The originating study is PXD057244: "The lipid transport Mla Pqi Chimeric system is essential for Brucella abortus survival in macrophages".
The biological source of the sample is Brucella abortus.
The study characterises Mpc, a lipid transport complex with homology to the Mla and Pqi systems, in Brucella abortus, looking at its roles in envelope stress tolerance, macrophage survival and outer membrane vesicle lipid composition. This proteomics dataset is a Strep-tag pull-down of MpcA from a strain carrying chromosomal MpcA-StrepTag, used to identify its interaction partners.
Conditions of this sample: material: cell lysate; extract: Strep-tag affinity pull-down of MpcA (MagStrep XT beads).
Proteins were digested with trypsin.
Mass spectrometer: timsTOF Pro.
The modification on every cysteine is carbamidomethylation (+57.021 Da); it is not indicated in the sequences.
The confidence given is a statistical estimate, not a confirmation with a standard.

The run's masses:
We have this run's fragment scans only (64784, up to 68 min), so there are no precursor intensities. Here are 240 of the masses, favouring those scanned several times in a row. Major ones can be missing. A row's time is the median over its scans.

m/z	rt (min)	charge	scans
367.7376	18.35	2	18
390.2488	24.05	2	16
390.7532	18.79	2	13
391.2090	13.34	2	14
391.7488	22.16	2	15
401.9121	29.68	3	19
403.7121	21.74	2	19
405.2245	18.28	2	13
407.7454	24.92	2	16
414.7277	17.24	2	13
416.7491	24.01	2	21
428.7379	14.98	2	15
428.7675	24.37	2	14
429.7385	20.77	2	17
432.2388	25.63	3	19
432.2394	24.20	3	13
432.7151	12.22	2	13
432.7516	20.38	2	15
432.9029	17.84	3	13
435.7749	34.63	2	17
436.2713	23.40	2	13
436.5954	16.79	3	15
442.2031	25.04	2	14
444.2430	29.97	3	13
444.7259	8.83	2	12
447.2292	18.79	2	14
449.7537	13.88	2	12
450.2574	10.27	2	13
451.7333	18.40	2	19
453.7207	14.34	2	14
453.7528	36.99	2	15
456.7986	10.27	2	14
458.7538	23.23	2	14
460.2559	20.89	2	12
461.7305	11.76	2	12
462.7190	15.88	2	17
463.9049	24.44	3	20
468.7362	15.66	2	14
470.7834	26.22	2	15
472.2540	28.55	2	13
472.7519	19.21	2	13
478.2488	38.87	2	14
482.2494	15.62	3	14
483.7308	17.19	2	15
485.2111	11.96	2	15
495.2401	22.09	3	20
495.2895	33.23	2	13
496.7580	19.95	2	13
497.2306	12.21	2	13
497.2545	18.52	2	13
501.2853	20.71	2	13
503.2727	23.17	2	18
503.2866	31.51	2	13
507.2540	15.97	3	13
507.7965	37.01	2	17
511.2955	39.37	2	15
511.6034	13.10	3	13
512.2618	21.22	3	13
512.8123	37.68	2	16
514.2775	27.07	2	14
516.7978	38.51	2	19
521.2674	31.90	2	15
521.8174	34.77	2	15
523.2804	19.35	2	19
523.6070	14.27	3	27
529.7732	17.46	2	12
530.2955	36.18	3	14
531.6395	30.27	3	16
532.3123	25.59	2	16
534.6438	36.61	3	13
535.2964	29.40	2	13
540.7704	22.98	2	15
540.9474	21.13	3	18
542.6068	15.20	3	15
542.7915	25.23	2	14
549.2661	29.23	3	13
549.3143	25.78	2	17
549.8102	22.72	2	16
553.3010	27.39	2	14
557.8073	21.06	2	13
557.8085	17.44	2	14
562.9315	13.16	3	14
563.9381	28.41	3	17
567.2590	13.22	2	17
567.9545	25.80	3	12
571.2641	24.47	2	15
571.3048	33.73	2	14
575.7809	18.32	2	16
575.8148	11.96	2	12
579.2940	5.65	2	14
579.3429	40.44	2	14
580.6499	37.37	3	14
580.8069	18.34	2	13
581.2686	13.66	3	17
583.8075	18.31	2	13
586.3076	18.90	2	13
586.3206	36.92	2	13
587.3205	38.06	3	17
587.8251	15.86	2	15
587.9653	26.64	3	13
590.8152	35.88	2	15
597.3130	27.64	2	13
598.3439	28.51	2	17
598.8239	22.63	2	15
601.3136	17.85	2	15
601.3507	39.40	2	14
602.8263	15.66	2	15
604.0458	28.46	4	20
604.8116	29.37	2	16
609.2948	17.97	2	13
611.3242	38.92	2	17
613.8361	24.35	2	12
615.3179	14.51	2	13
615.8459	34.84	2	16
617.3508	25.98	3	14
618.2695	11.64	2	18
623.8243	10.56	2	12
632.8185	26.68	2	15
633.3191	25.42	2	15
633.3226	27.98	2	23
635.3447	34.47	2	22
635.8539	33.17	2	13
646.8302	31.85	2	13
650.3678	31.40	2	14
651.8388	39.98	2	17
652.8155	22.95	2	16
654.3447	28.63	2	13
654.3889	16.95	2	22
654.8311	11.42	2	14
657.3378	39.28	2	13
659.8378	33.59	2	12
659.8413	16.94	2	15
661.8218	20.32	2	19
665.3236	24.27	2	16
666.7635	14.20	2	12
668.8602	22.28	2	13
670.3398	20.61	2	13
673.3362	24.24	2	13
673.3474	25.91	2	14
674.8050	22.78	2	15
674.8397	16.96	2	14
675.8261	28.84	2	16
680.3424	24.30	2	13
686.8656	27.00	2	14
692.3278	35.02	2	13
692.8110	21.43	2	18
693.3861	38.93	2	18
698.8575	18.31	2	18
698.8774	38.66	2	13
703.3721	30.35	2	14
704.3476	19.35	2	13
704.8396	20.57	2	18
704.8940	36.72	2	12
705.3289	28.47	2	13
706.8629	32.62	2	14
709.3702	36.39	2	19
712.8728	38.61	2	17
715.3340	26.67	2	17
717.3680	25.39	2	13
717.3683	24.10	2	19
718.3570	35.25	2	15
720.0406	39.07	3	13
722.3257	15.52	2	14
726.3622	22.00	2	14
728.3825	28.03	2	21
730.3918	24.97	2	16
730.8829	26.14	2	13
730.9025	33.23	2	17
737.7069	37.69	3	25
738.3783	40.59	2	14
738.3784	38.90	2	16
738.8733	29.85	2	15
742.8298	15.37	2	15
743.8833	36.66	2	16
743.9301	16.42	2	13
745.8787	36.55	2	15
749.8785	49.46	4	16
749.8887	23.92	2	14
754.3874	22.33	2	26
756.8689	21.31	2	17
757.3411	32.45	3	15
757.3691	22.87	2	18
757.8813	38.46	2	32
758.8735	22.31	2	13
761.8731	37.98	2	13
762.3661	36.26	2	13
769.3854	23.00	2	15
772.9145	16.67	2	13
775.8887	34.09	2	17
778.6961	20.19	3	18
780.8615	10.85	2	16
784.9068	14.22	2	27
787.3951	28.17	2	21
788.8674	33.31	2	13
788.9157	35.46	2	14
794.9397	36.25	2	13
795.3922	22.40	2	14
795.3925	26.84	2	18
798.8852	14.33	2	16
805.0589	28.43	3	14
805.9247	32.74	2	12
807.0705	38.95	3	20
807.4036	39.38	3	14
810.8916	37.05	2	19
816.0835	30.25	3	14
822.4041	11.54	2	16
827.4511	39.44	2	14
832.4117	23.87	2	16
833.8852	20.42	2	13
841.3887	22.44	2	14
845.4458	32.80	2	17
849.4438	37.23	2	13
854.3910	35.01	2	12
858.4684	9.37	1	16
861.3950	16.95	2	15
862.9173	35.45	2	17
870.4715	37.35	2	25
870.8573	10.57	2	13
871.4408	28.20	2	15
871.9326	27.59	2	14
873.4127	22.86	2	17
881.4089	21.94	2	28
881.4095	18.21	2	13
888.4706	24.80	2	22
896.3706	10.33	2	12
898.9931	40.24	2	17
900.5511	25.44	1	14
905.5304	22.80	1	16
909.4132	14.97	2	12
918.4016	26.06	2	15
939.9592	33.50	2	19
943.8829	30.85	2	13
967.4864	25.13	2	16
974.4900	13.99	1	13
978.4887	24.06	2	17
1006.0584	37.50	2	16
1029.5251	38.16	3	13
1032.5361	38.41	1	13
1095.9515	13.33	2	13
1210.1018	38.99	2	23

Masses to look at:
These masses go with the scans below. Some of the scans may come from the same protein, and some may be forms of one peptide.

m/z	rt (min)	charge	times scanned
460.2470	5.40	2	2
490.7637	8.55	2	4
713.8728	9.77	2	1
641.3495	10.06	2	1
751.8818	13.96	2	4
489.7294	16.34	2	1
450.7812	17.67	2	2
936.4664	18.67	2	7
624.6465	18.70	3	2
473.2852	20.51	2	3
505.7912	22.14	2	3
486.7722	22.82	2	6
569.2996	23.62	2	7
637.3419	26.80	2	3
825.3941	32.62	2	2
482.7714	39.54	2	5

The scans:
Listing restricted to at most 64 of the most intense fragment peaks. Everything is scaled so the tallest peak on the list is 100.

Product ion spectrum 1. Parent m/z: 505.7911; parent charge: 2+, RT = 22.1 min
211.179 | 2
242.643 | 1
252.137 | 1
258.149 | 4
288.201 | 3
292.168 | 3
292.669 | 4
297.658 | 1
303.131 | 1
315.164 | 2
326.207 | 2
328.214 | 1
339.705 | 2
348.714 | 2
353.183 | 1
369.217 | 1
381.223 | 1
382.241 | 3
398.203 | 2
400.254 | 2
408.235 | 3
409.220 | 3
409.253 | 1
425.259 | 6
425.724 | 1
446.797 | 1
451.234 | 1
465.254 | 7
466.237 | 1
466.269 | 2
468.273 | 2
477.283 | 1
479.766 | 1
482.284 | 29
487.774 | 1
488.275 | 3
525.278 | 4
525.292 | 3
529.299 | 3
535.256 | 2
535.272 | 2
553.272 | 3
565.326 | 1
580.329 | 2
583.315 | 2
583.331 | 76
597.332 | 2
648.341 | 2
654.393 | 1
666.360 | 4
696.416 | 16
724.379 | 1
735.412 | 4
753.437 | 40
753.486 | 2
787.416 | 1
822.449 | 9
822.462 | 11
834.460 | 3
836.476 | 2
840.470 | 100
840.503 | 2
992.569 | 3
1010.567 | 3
First choice: GISGLTGHLR (confidence 99%)
Identified fragments: y2 at 288.201 | y3 at 425.259 | y4 at 482.284 | y5 at 583.331 | y5++ at 292.168 | y6 at 696.416 | y6++ at 348.714 | y7 at 753.437 | y8 at 840.470 | y9++ at 477.283 | b3 at 258.149 | b4 at 315.164 | b6 at 529.299 | b9 at 836.476 | y3-NH3 at 408.235 | y4-NH3 at 465.254 | y5-H2O at 565.326 | y6-H2O++ at 339.705 | y7-H2O at 735.412 | y8-H2O at 822.462 | y9-H2O++ at 468.273 | b8-H2O++ at 353.183 | LTGH internal at 409.220

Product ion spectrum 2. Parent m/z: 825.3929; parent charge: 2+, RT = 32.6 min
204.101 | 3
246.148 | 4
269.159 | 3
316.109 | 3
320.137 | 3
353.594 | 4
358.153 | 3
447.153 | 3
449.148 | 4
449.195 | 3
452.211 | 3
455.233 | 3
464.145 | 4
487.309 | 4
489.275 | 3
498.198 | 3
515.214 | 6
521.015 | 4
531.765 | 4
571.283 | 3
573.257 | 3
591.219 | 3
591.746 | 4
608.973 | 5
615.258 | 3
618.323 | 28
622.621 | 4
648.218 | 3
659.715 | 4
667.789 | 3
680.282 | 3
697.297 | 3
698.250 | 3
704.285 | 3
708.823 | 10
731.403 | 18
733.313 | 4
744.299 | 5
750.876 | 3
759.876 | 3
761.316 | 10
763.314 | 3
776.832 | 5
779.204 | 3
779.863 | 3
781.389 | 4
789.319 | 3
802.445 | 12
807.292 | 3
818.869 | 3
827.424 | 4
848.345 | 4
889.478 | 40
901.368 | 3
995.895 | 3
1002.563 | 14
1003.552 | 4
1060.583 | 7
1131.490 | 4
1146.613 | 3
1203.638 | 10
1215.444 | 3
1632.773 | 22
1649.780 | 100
First choice: MGEEGSGISAIETAAAR (confidence 99%)
Identified fragments: y5 at 489.275 | y6 at 618.323 | y7 at 731.403 | y8 at 802.445 | y9 at 889.478 | y10 at 1002.563 | y12 at 1146.613 | y13 at 1203.638 | y16++ at 759.876 | b4 at 447.153 | b6 at 591.219 | b8 at 761.316 | b9 at 848.345 | y16-H2O++ at 750.876 | b10-H2O at 901.368 | precursor at 1649.780

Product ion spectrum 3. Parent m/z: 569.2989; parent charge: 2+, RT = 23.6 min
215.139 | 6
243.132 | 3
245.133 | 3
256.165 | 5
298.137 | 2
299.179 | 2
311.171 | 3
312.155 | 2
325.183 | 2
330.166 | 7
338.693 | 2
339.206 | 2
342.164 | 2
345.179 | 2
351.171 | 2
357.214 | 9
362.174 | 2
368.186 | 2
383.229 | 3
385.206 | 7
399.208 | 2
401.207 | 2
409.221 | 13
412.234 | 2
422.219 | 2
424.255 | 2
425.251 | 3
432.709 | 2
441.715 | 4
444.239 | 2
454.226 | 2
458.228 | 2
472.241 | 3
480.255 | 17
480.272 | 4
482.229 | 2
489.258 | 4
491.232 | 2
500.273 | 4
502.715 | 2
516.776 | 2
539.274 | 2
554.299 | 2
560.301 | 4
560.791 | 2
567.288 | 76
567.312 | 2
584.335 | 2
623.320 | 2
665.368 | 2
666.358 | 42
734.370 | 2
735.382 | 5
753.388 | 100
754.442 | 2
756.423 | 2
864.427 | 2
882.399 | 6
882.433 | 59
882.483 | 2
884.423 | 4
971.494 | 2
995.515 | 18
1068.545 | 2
First choice: AALESVSAAYR (confidence 99%)
Identified fragments: y3 at 409.221 | y4 at 480.255 | y5 at 567.288 | y6 at 666.358 | y7 at 753.388 | y8 at 882.433 | y8++ at 441.715 | y9 at 995.515 | b3 at 256.165 | b4 at 385.206 | b5 at 472.241 | y7-H2O at 735.382 | y8-H2O at 864.427 | y8-H2O++ at 432.709 | y9-H2O++ at 489.258 | b5-H2O at 454.226 | a4 at 357.214 | precursor-NH3++ at 560.791 | LE-CO internal at 215.139 | LE internal at 243.132 | LES-H2O internal at 312.155 | LES internal at 330.166 | SVSA internal at 345.179

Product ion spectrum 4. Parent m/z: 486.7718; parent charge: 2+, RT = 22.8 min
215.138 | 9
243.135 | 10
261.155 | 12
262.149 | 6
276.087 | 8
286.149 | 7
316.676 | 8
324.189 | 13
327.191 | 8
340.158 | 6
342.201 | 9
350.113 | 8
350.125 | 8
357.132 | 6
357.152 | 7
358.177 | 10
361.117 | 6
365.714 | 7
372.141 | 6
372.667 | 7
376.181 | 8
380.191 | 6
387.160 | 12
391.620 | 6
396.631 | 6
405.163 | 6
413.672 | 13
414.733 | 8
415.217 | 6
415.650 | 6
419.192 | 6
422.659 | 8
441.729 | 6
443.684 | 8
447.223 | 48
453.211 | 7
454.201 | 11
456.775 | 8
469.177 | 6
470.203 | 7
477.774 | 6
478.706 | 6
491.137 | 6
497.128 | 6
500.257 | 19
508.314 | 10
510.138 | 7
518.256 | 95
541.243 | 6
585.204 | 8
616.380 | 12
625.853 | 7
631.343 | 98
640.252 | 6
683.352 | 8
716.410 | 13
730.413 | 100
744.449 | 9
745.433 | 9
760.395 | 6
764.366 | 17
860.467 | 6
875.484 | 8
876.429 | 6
First choice: ELVLAAN(deam)GGK (confidence 98%)
Identified fragments: y3 at 261.155 | y4 at 376.181 | y5 at 447.223 | y6 at 518.256 | y7 at 631.343 | y8 at 730.413 | y8++ at 365.714 | b2 at 243.135 | b3 at 342.201 | b3-H2O at 324.189 | b5-H2O at 508.314 | a2 at 215.138 | precursor-H2O++ at 477.774

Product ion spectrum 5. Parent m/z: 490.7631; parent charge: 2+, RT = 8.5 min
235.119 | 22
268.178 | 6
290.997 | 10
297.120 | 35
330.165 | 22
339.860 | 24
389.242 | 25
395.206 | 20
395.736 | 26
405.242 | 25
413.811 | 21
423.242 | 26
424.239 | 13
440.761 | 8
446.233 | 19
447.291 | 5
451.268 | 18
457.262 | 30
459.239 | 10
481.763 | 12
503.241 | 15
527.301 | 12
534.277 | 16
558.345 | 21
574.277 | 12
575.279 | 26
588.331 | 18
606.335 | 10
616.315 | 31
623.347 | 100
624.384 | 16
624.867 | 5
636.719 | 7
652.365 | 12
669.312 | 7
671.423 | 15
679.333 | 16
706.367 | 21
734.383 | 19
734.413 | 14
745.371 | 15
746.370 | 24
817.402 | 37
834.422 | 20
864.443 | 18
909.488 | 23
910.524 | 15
First choice: AGTQPHLEK (confidence 95%)
Identified fragments: y3 at 389.242 | y5 at 623.347 | y8 at 909.488 | b8 at 834.422 | y5-NH3 at 606.335 | y6-NH3 at 734.383 | y8-H2O++ at 446.233 | b6-H2O at 574.277 | precursor-H2O++ at 481.763

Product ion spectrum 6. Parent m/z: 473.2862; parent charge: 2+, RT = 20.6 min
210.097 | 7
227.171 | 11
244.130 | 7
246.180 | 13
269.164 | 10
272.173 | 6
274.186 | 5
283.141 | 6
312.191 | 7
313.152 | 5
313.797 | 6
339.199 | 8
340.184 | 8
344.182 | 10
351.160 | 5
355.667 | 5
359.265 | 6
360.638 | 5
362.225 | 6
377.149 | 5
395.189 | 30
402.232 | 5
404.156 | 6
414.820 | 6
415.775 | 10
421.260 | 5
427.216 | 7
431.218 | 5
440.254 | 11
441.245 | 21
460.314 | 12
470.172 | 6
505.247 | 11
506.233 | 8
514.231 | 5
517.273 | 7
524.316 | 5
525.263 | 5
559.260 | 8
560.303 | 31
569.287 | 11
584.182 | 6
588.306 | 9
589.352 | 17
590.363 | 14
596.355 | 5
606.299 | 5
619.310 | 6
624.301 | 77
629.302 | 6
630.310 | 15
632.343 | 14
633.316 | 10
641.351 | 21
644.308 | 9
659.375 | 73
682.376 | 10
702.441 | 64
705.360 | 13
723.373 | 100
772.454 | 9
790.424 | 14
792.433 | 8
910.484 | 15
First choice: DKLETLVK (confidence 99%)
Identified fragments: y2 at 246.180 | y3 at 359.265 | y4 at 460.314 | y5 at 589.352 | y6 at 702.441 | y7++ at 415.775 | b2 at 244.130 | b3-H2O at 339.199 | b3-NH3 at 340.184 | b5-H2O at 569.287 | b6-H2O at 682.376

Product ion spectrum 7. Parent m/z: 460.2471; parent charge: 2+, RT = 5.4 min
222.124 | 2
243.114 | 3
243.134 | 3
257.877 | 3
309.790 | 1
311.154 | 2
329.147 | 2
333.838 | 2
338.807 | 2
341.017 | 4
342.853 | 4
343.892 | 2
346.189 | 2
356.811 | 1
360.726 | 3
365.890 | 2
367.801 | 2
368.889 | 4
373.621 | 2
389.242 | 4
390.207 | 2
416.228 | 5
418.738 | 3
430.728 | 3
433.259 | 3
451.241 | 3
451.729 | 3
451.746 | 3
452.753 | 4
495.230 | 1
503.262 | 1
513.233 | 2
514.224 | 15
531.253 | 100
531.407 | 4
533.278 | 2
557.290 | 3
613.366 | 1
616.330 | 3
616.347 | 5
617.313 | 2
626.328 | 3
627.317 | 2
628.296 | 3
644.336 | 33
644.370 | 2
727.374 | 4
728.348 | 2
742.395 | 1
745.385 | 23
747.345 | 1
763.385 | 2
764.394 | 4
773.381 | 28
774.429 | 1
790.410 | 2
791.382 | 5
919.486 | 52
First choice: RSTADLEK (confidence 98%)
Identified fragments: y3 at 389.242 | y7 at 763.385 | b4 at 416.228 | b5 at 531.253 | b6 at 644.336 | b7 at 773.381 | y5-H2O at 557.290 | y7-H2O at 745.385 | b5-NH3 at 514.224 | b6-H2O at 626.328 | b6-NH3 at 627.317 | a5 at 503.262 | a6 at 616.347 | precursor-H2O++ at 451.241 | precursor-NH3++ at 451.729 | precursor at 919.486 | LE internal at 243.134 | precursor-H2O++ isotope at 451.746

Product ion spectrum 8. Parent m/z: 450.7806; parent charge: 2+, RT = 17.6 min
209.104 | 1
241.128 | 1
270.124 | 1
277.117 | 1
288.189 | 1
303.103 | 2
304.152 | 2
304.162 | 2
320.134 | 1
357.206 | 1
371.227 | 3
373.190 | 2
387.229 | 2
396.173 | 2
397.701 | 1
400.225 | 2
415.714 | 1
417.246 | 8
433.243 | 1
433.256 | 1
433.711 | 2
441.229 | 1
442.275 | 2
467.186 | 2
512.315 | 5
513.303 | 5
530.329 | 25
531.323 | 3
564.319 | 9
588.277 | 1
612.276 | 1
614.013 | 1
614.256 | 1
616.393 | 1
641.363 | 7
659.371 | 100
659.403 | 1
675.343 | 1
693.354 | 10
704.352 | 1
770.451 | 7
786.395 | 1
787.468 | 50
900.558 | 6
First choice: IKELLER (confidence 50%) or LKELLER (confidence 50%)
Identified fragments (best match): y2 at 304.162 | y3 at 417.246 | y4 at 530.329 | y5 at 659.371 | y6 at 787.468 | b3 at 371.227 | y4-H2O at 512.315 | y4-NH3 at 513.303 | y5-H2O at 641.363

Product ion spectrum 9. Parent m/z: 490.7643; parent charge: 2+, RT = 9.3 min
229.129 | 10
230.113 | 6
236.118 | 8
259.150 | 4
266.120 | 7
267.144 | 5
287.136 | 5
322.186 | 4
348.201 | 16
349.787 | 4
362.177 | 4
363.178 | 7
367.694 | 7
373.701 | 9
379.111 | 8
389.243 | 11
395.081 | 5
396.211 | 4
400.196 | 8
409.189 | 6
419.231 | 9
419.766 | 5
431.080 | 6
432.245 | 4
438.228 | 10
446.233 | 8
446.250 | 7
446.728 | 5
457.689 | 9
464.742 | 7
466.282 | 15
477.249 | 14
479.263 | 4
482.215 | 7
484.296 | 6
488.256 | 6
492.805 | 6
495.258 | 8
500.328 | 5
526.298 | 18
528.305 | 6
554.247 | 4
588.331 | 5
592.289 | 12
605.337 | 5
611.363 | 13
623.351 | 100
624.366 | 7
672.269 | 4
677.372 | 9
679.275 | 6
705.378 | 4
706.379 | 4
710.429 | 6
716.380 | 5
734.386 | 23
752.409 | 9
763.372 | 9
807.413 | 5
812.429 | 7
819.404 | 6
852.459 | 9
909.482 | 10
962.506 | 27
Same precursor as scan 5. Shared peaks include that scan's y3, y5 and y8.
First choice: AGTQPHLEK (confidence 99%)
Identified fragments: y3 at 389.243 | y4 at 526.298 | y5 at 623.351 | y7 at 852.459 | y8 at 909.482 | b3 at 230.113 | b6 at 592.289 | b7 at 705.378 | y5-H2O at 605.337 | y6-NH3 at 734.386 | y6-NH3++ at 367.694 | y8-H2O++ at 446.233 | y8-NH3++ at 446.728 | b8-NH3++ at 409.189 | a7 at 677.372 | GTQ internal at 287.136 | QPH internal at 363.178 | PHLE internal at 477.249

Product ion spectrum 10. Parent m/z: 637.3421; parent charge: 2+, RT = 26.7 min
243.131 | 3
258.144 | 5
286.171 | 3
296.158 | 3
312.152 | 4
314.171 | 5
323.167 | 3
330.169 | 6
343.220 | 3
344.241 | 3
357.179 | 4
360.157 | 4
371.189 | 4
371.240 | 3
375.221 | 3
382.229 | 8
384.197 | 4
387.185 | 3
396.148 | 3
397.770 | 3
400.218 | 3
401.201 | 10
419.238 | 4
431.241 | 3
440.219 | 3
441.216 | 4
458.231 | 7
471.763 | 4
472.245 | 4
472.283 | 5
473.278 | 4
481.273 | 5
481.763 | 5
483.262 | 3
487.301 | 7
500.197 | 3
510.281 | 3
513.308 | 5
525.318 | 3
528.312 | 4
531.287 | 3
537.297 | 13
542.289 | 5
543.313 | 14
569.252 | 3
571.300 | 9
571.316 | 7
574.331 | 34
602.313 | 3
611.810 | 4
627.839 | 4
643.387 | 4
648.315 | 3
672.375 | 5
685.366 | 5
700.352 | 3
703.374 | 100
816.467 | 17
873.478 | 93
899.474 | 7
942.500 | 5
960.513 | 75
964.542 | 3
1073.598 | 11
First choice: AEISGIESAQIR (confidence 99%)
Identified fragments: y4 at 487.301 | y5 at 574.331 | y6 at 703.374 | y7 at 816.467 | y8 at 873.478 | y9 at 960.513 | y10 at 1073.598 | y10++ at 537.297 | b3 at 314.171 | b4 at 401.201 | b5 at 458.231 | b6 at 571.316 | b7 at 700.352 | y6-H2O at 685.366 | y7-NH3++ at 400.218 | y9-H2O at 942.500 | y9-NH3++ at 472.245 | b3-H2O at 296.158 | b5-H2O at 440.219 | a3 at 286.171 | a6 at 543.313 | ISG internal at 258.144 | EIS internal at 330.169 | EISG internal at 387.185

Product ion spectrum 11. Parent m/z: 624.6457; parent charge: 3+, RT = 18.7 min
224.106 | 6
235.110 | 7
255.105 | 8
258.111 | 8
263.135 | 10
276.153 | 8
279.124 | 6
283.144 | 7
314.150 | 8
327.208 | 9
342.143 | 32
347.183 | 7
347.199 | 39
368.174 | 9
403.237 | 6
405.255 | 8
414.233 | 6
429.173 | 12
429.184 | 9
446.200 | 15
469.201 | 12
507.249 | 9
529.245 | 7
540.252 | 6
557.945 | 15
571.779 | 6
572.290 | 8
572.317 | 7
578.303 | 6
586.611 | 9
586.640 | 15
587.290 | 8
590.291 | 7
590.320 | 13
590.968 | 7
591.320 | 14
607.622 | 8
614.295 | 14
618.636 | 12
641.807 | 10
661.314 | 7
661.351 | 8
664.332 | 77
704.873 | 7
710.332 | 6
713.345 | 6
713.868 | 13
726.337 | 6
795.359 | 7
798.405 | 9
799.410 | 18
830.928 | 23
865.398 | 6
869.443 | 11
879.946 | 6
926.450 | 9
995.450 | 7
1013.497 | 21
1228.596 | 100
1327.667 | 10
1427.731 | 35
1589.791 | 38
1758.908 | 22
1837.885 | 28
First choice: NPAYVVSGASGAHAATAAEK (confidence 99%)
Identified fragments: y2 at 276.153 | y3 at 347.199 | y6 at 590.320 | y7 at 661.351 | y8 at 798.405 | y9 at 869.443 | y11 at 1013.497 | y11++ at 507.249 | y14 at 1228.596 | y15 at 1327.667 | y15++ at 664.332 | y16++ at 713.868 | y17 at 1589.791 | y18++ at 830.928 | b3 at 283.144 | b4 at 446.200 | b14++ at 641.807 | y16-H2O++ at 704.873 | b4-NH3 at 429.173 | precursor-H2O+++ at 618.636 | AY internal at 235.110

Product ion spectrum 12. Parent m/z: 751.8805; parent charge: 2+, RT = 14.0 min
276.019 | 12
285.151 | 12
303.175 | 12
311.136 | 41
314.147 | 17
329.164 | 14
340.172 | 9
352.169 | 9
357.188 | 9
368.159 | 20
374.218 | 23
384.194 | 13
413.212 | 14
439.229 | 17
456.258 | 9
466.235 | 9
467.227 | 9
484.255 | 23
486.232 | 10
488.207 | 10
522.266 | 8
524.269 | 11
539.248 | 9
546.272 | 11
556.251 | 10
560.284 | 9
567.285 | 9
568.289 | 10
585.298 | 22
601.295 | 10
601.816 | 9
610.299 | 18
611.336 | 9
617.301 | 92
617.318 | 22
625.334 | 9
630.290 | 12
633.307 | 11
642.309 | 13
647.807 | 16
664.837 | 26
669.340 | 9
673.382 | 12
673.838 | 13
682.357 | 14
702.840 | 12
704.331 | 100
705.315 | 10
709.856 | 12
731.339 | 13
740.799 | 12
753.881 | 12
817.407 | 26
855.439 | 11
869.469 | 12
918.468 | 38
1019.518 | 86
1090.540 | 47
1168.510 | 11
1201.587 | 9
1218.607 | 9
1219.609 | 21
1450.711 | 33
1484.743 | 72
First choice: VGQQATTLSGGEAQR (confidence 99%)
Identified fragments: y2 at 303.175 | y3 at 374.218 | y5 at 560.284 | y6 at 617.301 | y7 at 704.331 | y8 at 817.407 | y9 at 918.468 | y10 at 1019.518 | y11 at 1090.540 | y12 at 1218.607 | y13++ at 673.838 | b3 at 285.151 | b4 at 413.212 | b5 at 484.255 | b6 at 585.298 | y3-NH3 at 357.188 | y4-NH3 at 486.232 | y12-NH3 at 1201.587 | y12-NH3++ at 601.295 | y13-H2O++ at 664.837 | b5-H2O at 466.235 | b5-NH3 at 467.227 | b6-H2O at 567.285 | a5 at 456.258 | GQQ internal at 314.147

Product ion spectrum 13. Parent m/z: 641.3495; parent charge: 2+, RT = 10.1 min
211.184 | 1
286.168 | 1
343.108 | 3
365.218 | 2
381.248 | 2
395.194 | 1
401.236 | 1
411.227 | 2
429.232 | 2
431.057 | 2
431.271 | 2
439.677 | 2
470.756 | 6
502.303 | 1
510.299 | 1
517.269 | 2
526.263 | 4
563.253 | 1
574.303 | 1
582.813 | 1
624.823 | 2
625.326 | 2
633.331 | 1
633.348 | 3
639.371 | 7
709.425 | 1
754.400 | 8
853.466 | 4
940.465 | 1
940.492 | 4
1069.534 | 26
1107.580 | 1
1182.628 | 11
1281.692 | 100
First choice: VLESVDHAQKR (confidence 99%)
Identified fragments: y3 at 431.271 | y4 at 502.303 | y5 at 639.371 | y6 at 754.400 | y7 at 853.466 | y8 at 940.492 | y8++ at 470.756 | y9 at 1069.534 | y10 at 1182.628 | b4 at 429.232 | b10 at 1107.580 | y9-H2O++ at 526.263 | y10-H2O++ at 582.813 | b4-H2O at 411.227 | b5-H2O at 510.299 | b6-H2O at 625.326 | precursor at 1281.692

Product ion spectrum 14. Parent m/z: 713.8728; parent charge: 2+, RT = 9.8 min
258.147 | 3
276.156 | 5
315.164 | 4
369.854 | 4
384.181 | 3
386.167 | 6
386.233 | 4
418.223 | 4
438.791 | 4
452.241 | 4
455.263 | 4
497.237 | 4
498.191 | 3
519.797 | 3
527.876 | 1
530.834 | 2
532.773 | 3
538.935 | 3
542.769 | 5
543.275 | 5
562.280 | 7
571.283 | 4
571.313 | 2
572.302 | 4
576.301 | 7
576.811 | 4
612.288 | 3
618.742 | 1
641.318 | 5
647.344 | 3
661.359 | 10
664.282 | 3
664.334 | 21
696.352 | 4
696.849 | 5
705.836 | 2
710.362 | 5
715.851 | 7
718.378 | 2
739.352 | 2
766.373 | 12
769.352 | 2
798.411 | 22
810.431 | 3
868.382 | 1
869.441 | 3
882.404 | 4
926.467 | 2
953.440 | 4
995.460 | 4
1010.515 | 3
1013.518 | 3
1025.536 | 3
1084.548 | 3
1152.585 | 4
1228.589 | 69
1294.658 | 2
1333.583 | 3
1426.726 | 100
Compared with scan 11, the neutral mass is about 445.18 Da lighter. Recurring here: that scan's y2, y7, y8, y9, y11, y14 and y15++.
First choice: VVSGASGAHAATAAEK (confidence 99%)
Identified fragments: y2 at 276.156 | y4 at 418.223 | y7 at 661.359 | y8 at 798.411 | y9 at 869.441 | y10 at 926.467 | y11 at 1013.518 | y12 at 1084.548 | y12++ at 542.769 | y13++ at 571.283 | y14 at 1228.589 | y15++ at 664.334 | b9 at 766.373 | b14++ at 576.301 | y2-H2O at 258.147 | y6-H2O at 572.302 | y13-H2O++ at 562.280 | precursor at 1426.726 | VSGA internal at 315.164 | y12++ isotope at 543.275

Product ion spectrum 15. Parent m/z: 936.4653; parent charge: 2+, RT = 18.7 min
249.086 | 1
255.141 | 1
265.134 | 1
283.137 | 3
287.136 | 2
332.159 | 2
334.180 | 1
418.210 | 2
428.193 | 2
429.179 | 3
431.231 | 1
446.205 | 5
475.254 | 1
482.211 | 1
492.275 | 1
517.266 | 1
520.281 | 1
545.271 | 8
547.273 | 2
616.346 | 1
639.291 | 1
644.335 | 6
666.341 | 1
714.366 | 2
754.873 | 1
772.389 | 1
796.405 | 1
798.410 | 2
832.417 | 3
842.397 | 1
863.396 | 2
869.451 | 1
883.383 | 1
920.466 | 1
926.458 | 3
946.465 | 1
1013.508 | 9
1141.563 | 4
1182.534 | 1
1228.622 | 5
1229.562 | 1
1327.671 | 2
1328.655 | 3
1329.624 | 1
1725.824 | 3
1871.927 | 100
The same neutral mass as scan 11, in a different charge state and at about the same time. Shared peaks include that scan's b3, b4, y8, y9, y11 and y15.
First choice: NPAYVVSGASGAHAATAAEK (confidence 99%)
Identified fragments: y8 at 798.410 | y9 at 869.451 | y10 at 926.458 | y11 at 1013.508 | y13 at 1141.563 | y15 at 1327.671 | b3 at 283.137 | b4 at 446.205 | b5 at 545.271 | b6 at 644.335 | b10 at 946.465 | b19 at 1725.824 | b3-H2O at 265.134 | b4-H2O at 428.193 | b4-NH3 at 429.179 | b9-NH3 at 842.397 | b17-NH3++ at 754.873 | a3 at 255.141 | a4 at 418.210 | a6 at 616.346 | precursor at 1871.927 | ASGA internal at 287.136 | PAY internal at 332.159 | AYV internal at 334.180 | PAYV internal at 431.231

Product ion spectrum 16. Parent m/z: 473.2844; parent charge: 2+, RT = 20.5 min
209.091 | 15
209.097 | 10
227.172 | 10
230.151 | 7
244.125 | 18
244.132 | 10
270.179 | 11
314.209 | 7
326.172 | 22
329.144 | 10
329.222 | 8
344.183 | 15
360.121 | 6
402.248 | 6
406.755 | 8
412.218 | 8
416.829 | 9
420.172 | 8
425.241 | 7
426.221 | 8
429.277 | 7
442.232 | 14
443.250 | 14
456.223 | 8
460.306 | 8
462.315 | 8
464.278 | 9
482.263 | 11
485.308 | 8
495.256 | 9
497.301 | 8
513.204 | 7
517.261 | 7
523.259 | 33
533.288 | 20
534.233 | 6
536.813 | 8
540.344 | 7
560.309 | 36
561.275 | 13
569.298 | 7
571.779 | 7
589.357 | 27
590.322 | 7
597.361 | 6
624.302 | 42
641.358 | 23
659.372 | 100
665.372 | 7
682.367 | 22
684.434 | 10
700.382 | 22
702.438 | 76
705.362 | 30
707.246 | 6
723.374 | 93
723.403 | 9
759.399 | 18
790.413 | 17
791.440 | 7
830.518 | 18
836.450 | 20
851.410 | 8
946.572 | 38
Same precursor as scan 6 and at about the same time. Shared peaks include that scan's b2, y4, y5 and y6.
First choice: DKLETLVK (confidence 98%)
Identified fragments: y4 at 460.306 | y5 at 589.357 | y6 at 702.438 | b2 at 244.132 | b6 at 700.382 | y6-H2O at 684.434 | b5-H2O at 569.298 | b6-H2O at 682.367 | a3 at 329.222 | precursor-H2O++ at 464.278

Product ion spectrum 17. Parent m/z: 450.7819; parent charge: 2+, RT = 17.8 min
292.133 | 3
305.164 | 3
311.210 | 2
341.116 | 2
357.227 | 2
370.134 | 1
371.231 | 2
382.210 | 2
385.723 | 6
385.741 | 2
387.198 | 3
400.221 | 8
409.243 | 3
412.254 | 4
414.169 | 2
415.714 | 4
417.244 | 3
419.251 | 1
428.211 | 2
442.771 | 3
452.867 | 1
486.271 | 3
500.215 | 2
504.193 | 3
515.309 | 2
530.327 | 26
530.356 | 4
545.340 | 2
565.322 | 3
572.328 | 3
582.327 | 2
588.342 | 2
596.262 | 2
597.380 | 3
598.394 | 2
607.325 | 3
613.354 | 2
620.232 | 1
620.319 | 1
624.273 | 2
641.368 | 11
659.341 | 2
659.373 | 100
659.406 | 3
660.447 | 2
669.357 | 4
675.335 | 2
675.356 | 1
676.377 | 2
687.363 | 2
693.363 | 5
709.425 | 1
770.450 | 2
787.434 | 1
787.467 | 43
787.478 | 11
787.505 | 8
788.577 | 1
First choice: IKELLER (confidence 45%) or LKELLER (confidence 45%)
Identified fragments (best match): y3 at 417.244 | y4 at 530.327 | y5 at 659.373 | y6 at 787.467 | b3 at 371.231 | y3-NH3 at 400.221 | y5-H2O at 641.368 | y6-NH3 at 770.450 | y6-NH3++ at 385.723 | b6-NH3 at 709.425

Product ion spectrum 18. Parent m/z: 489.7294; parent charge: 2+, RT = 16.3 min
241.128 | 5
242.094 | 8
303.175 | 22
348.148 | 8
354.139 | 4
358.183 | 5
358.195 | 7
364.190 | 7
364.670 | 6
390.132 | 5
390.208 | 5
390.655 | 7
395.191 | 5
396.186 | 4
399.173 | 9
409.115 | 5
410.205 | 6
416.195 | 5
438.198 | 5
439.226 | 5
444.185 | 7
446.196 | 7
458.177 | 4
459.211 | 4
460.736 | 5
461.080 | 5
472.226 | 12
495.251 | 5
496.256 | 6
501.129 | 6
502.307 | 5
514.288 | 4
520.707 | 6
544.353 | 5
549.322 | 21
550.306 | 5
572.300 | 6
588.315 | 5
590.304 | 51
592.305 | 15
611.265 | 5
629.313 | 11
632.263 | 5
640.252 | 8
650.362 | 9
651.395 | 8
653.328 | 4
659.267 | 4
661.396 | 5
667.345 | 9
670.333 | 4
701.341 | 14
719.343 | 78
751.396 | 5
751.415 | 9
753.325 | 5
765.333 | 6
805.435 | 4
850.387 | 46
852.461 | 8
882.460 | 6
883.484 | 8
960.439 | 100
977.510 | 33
First choice: QMETWQR (confidence 85%)
Identified fragments: y2 at 303.175 | y4 at 590.304 | y5 at 719.343 | y6 at 850.387 | y3-NH3 at 472.226 | y4-H2O at 572.300 | y5-H2O at 701.341 | b2-H2O at 242.094 | TWQ internal at 416.195

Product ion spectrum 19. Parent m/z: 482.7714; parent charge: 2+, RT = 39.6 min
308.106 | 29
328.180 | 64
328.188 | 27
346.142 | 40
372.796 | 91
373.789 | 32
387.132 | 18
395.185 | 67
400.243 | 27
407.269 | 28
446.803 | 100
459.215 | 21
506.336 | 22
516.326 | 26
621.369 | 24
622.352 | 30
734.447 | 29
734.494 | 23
First choice: ETLDVLFK (confidence 99%)
Identified fragments: y3 at 407.269 | y4 at 506.336 | y5 at 621.369 | y6 at 734.447 | b4 at 459.215

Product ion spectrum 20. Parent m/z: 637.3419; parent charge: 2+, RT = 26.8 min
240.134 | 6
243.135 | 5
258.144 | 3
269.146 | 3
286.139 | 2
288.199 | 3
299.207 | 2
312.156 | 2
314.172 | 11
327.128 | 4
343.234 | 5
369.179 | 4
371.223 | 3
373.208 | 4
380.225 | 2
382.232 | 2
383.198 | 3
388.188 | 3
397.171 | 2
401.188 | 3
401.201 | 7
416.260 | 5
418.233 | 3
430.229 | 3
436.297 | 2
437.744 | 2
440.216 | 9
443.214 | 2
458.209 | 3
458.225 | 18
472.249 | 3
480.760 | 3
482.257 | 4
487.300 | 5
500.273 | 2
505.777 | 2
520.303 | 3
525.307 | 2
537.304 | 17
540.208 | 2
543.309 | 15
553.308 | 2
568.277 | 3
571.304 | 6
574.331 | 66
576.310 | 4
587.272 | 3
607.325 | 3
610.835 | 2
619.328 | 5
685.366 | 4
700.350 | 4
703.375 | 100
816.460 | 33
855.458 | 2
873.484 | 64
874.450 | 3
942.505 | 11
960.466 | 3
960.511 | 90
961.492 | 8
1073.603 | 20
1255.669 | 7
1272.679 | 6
Same precursor as scan 10 and at about the same time. The peaks in common include that scan's y4, y5, y6, y7, y8, y9, y10 and y10++.
First choice: AEISGIESAQIR (confidence 99%)
Identified fragments: y2 at 288.199 | y3 at 416.260 | y4 at 487.300 | y5 at 574.331 | y6 at 703.375 | y7 at 816.460 | y8 at 873.484 | y9 at 960.511 | y9++ at 480.760 | y10 at 1073.603 | y10++ at 537.304 | b3 at 314.172 | b4 at 401.201 | b5 at 458.225 | b6 at 571.304 | b7 at 700.350 | y6-H2O at 685.366 | y8-H2O at 855.458 | y9-H2O at 942.505 | y9-NH3++ at 472.249 | b4-H2O at 383.198 | b5-H2O at 440.216 | b6-H2O at 553.308 | a4 at 373.208 | a5 at 430.229 | ISG-H2O internal at 240.134 | EI internal at 243.135 | ISG internal at 258.144

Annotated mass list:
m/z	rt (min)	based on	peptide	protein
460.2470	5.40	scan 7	RSTADLEK	3-oxoacyl-[acyl-carrier-protein] synthase 1 (Q57DQ2)
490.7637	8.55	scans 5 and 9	AGTQPHLEK	3-oxoacyl-[acyl-carrier-protein] synthase 1 (Q57DQ2)
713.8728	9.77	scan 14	VVSGASGAHAATAAEK	3-oxoacyl-[acyl-carrier-protein] synthase 1 (Q57DQ2)
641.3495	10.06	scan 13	VLESVDHAQKR	3-oxoacyl-[acyl-carrier-protein] synthase 1 (Q57DQ2)
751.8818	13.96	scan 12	VGQQATTLSGGEAQR	uvrA
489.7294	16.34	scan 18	QMETWQR	3-oxoacyl-[acyl-carrier-protein] synthase 1 (Q57DQ2)
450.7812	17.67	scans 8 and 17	IKELLER (I or L uncertain)	uvrA
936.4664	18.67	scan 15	NPAYVVSGASGAHAATAAEK	3-oxoacyl-[acyl-carrier-protein] synthase 1 (Q57DQ2)
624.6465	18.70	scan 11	NPAYVVSGASGAHAATAAEK	3-oxoacyl-[acyl-carrier-protein] synthase 1 (Q57DQ2)
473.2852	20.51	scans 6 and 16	DKLETLVK	uvrA
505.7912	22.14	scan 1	GISGLTGHLR	3-oxoacyl-[acyl-carrier-protein] synthase 1 (Q57DQ2)
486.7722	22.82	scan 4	ELVLAAN(deam)GGK	3-oxoacyl-[acyl-carrier-protein] synthase 1 (Q57DQ2)
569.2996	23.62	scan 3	AALESVSAAYR	3-oxoacyl-[acyl-carrier-protein] synthase 1 (Q57DQ2)
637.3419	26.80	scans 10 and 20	AEISGIESAQIR	3-oxoacyl-[acyl-carrier-protein] synthase 1 (Q57DQ2)
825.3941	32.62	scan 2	MGEEGSGISAIETAAAR	3-oxoacyl-[acyl-carrier-protein] synthase 1 (Q57DQ2)
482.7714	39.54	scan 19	ETLDVLFK	uvrA

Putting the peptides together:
- Scans 1, 2, 3, 4, 5, 7, 9, 10, 11, 13, 14, 15, 18 and 20: 11 peptides of 3-oxoacyl-[acyl-carrier-protein] synthase 1 (BruAb1_0866, Q57DQ2). These scans cover residues 31-39, 67-73, 170-186, 247-257, 263-282 and 286-336 of its 393 residues.
- Scans 6, 8, 12, 16, 17 and 19: 4 peptides of UvrABC system protein A (uvrA, P0C0Z2). These scans cover residues 796-803, 830-837, 845-859 and 958-964 of its 974 residues.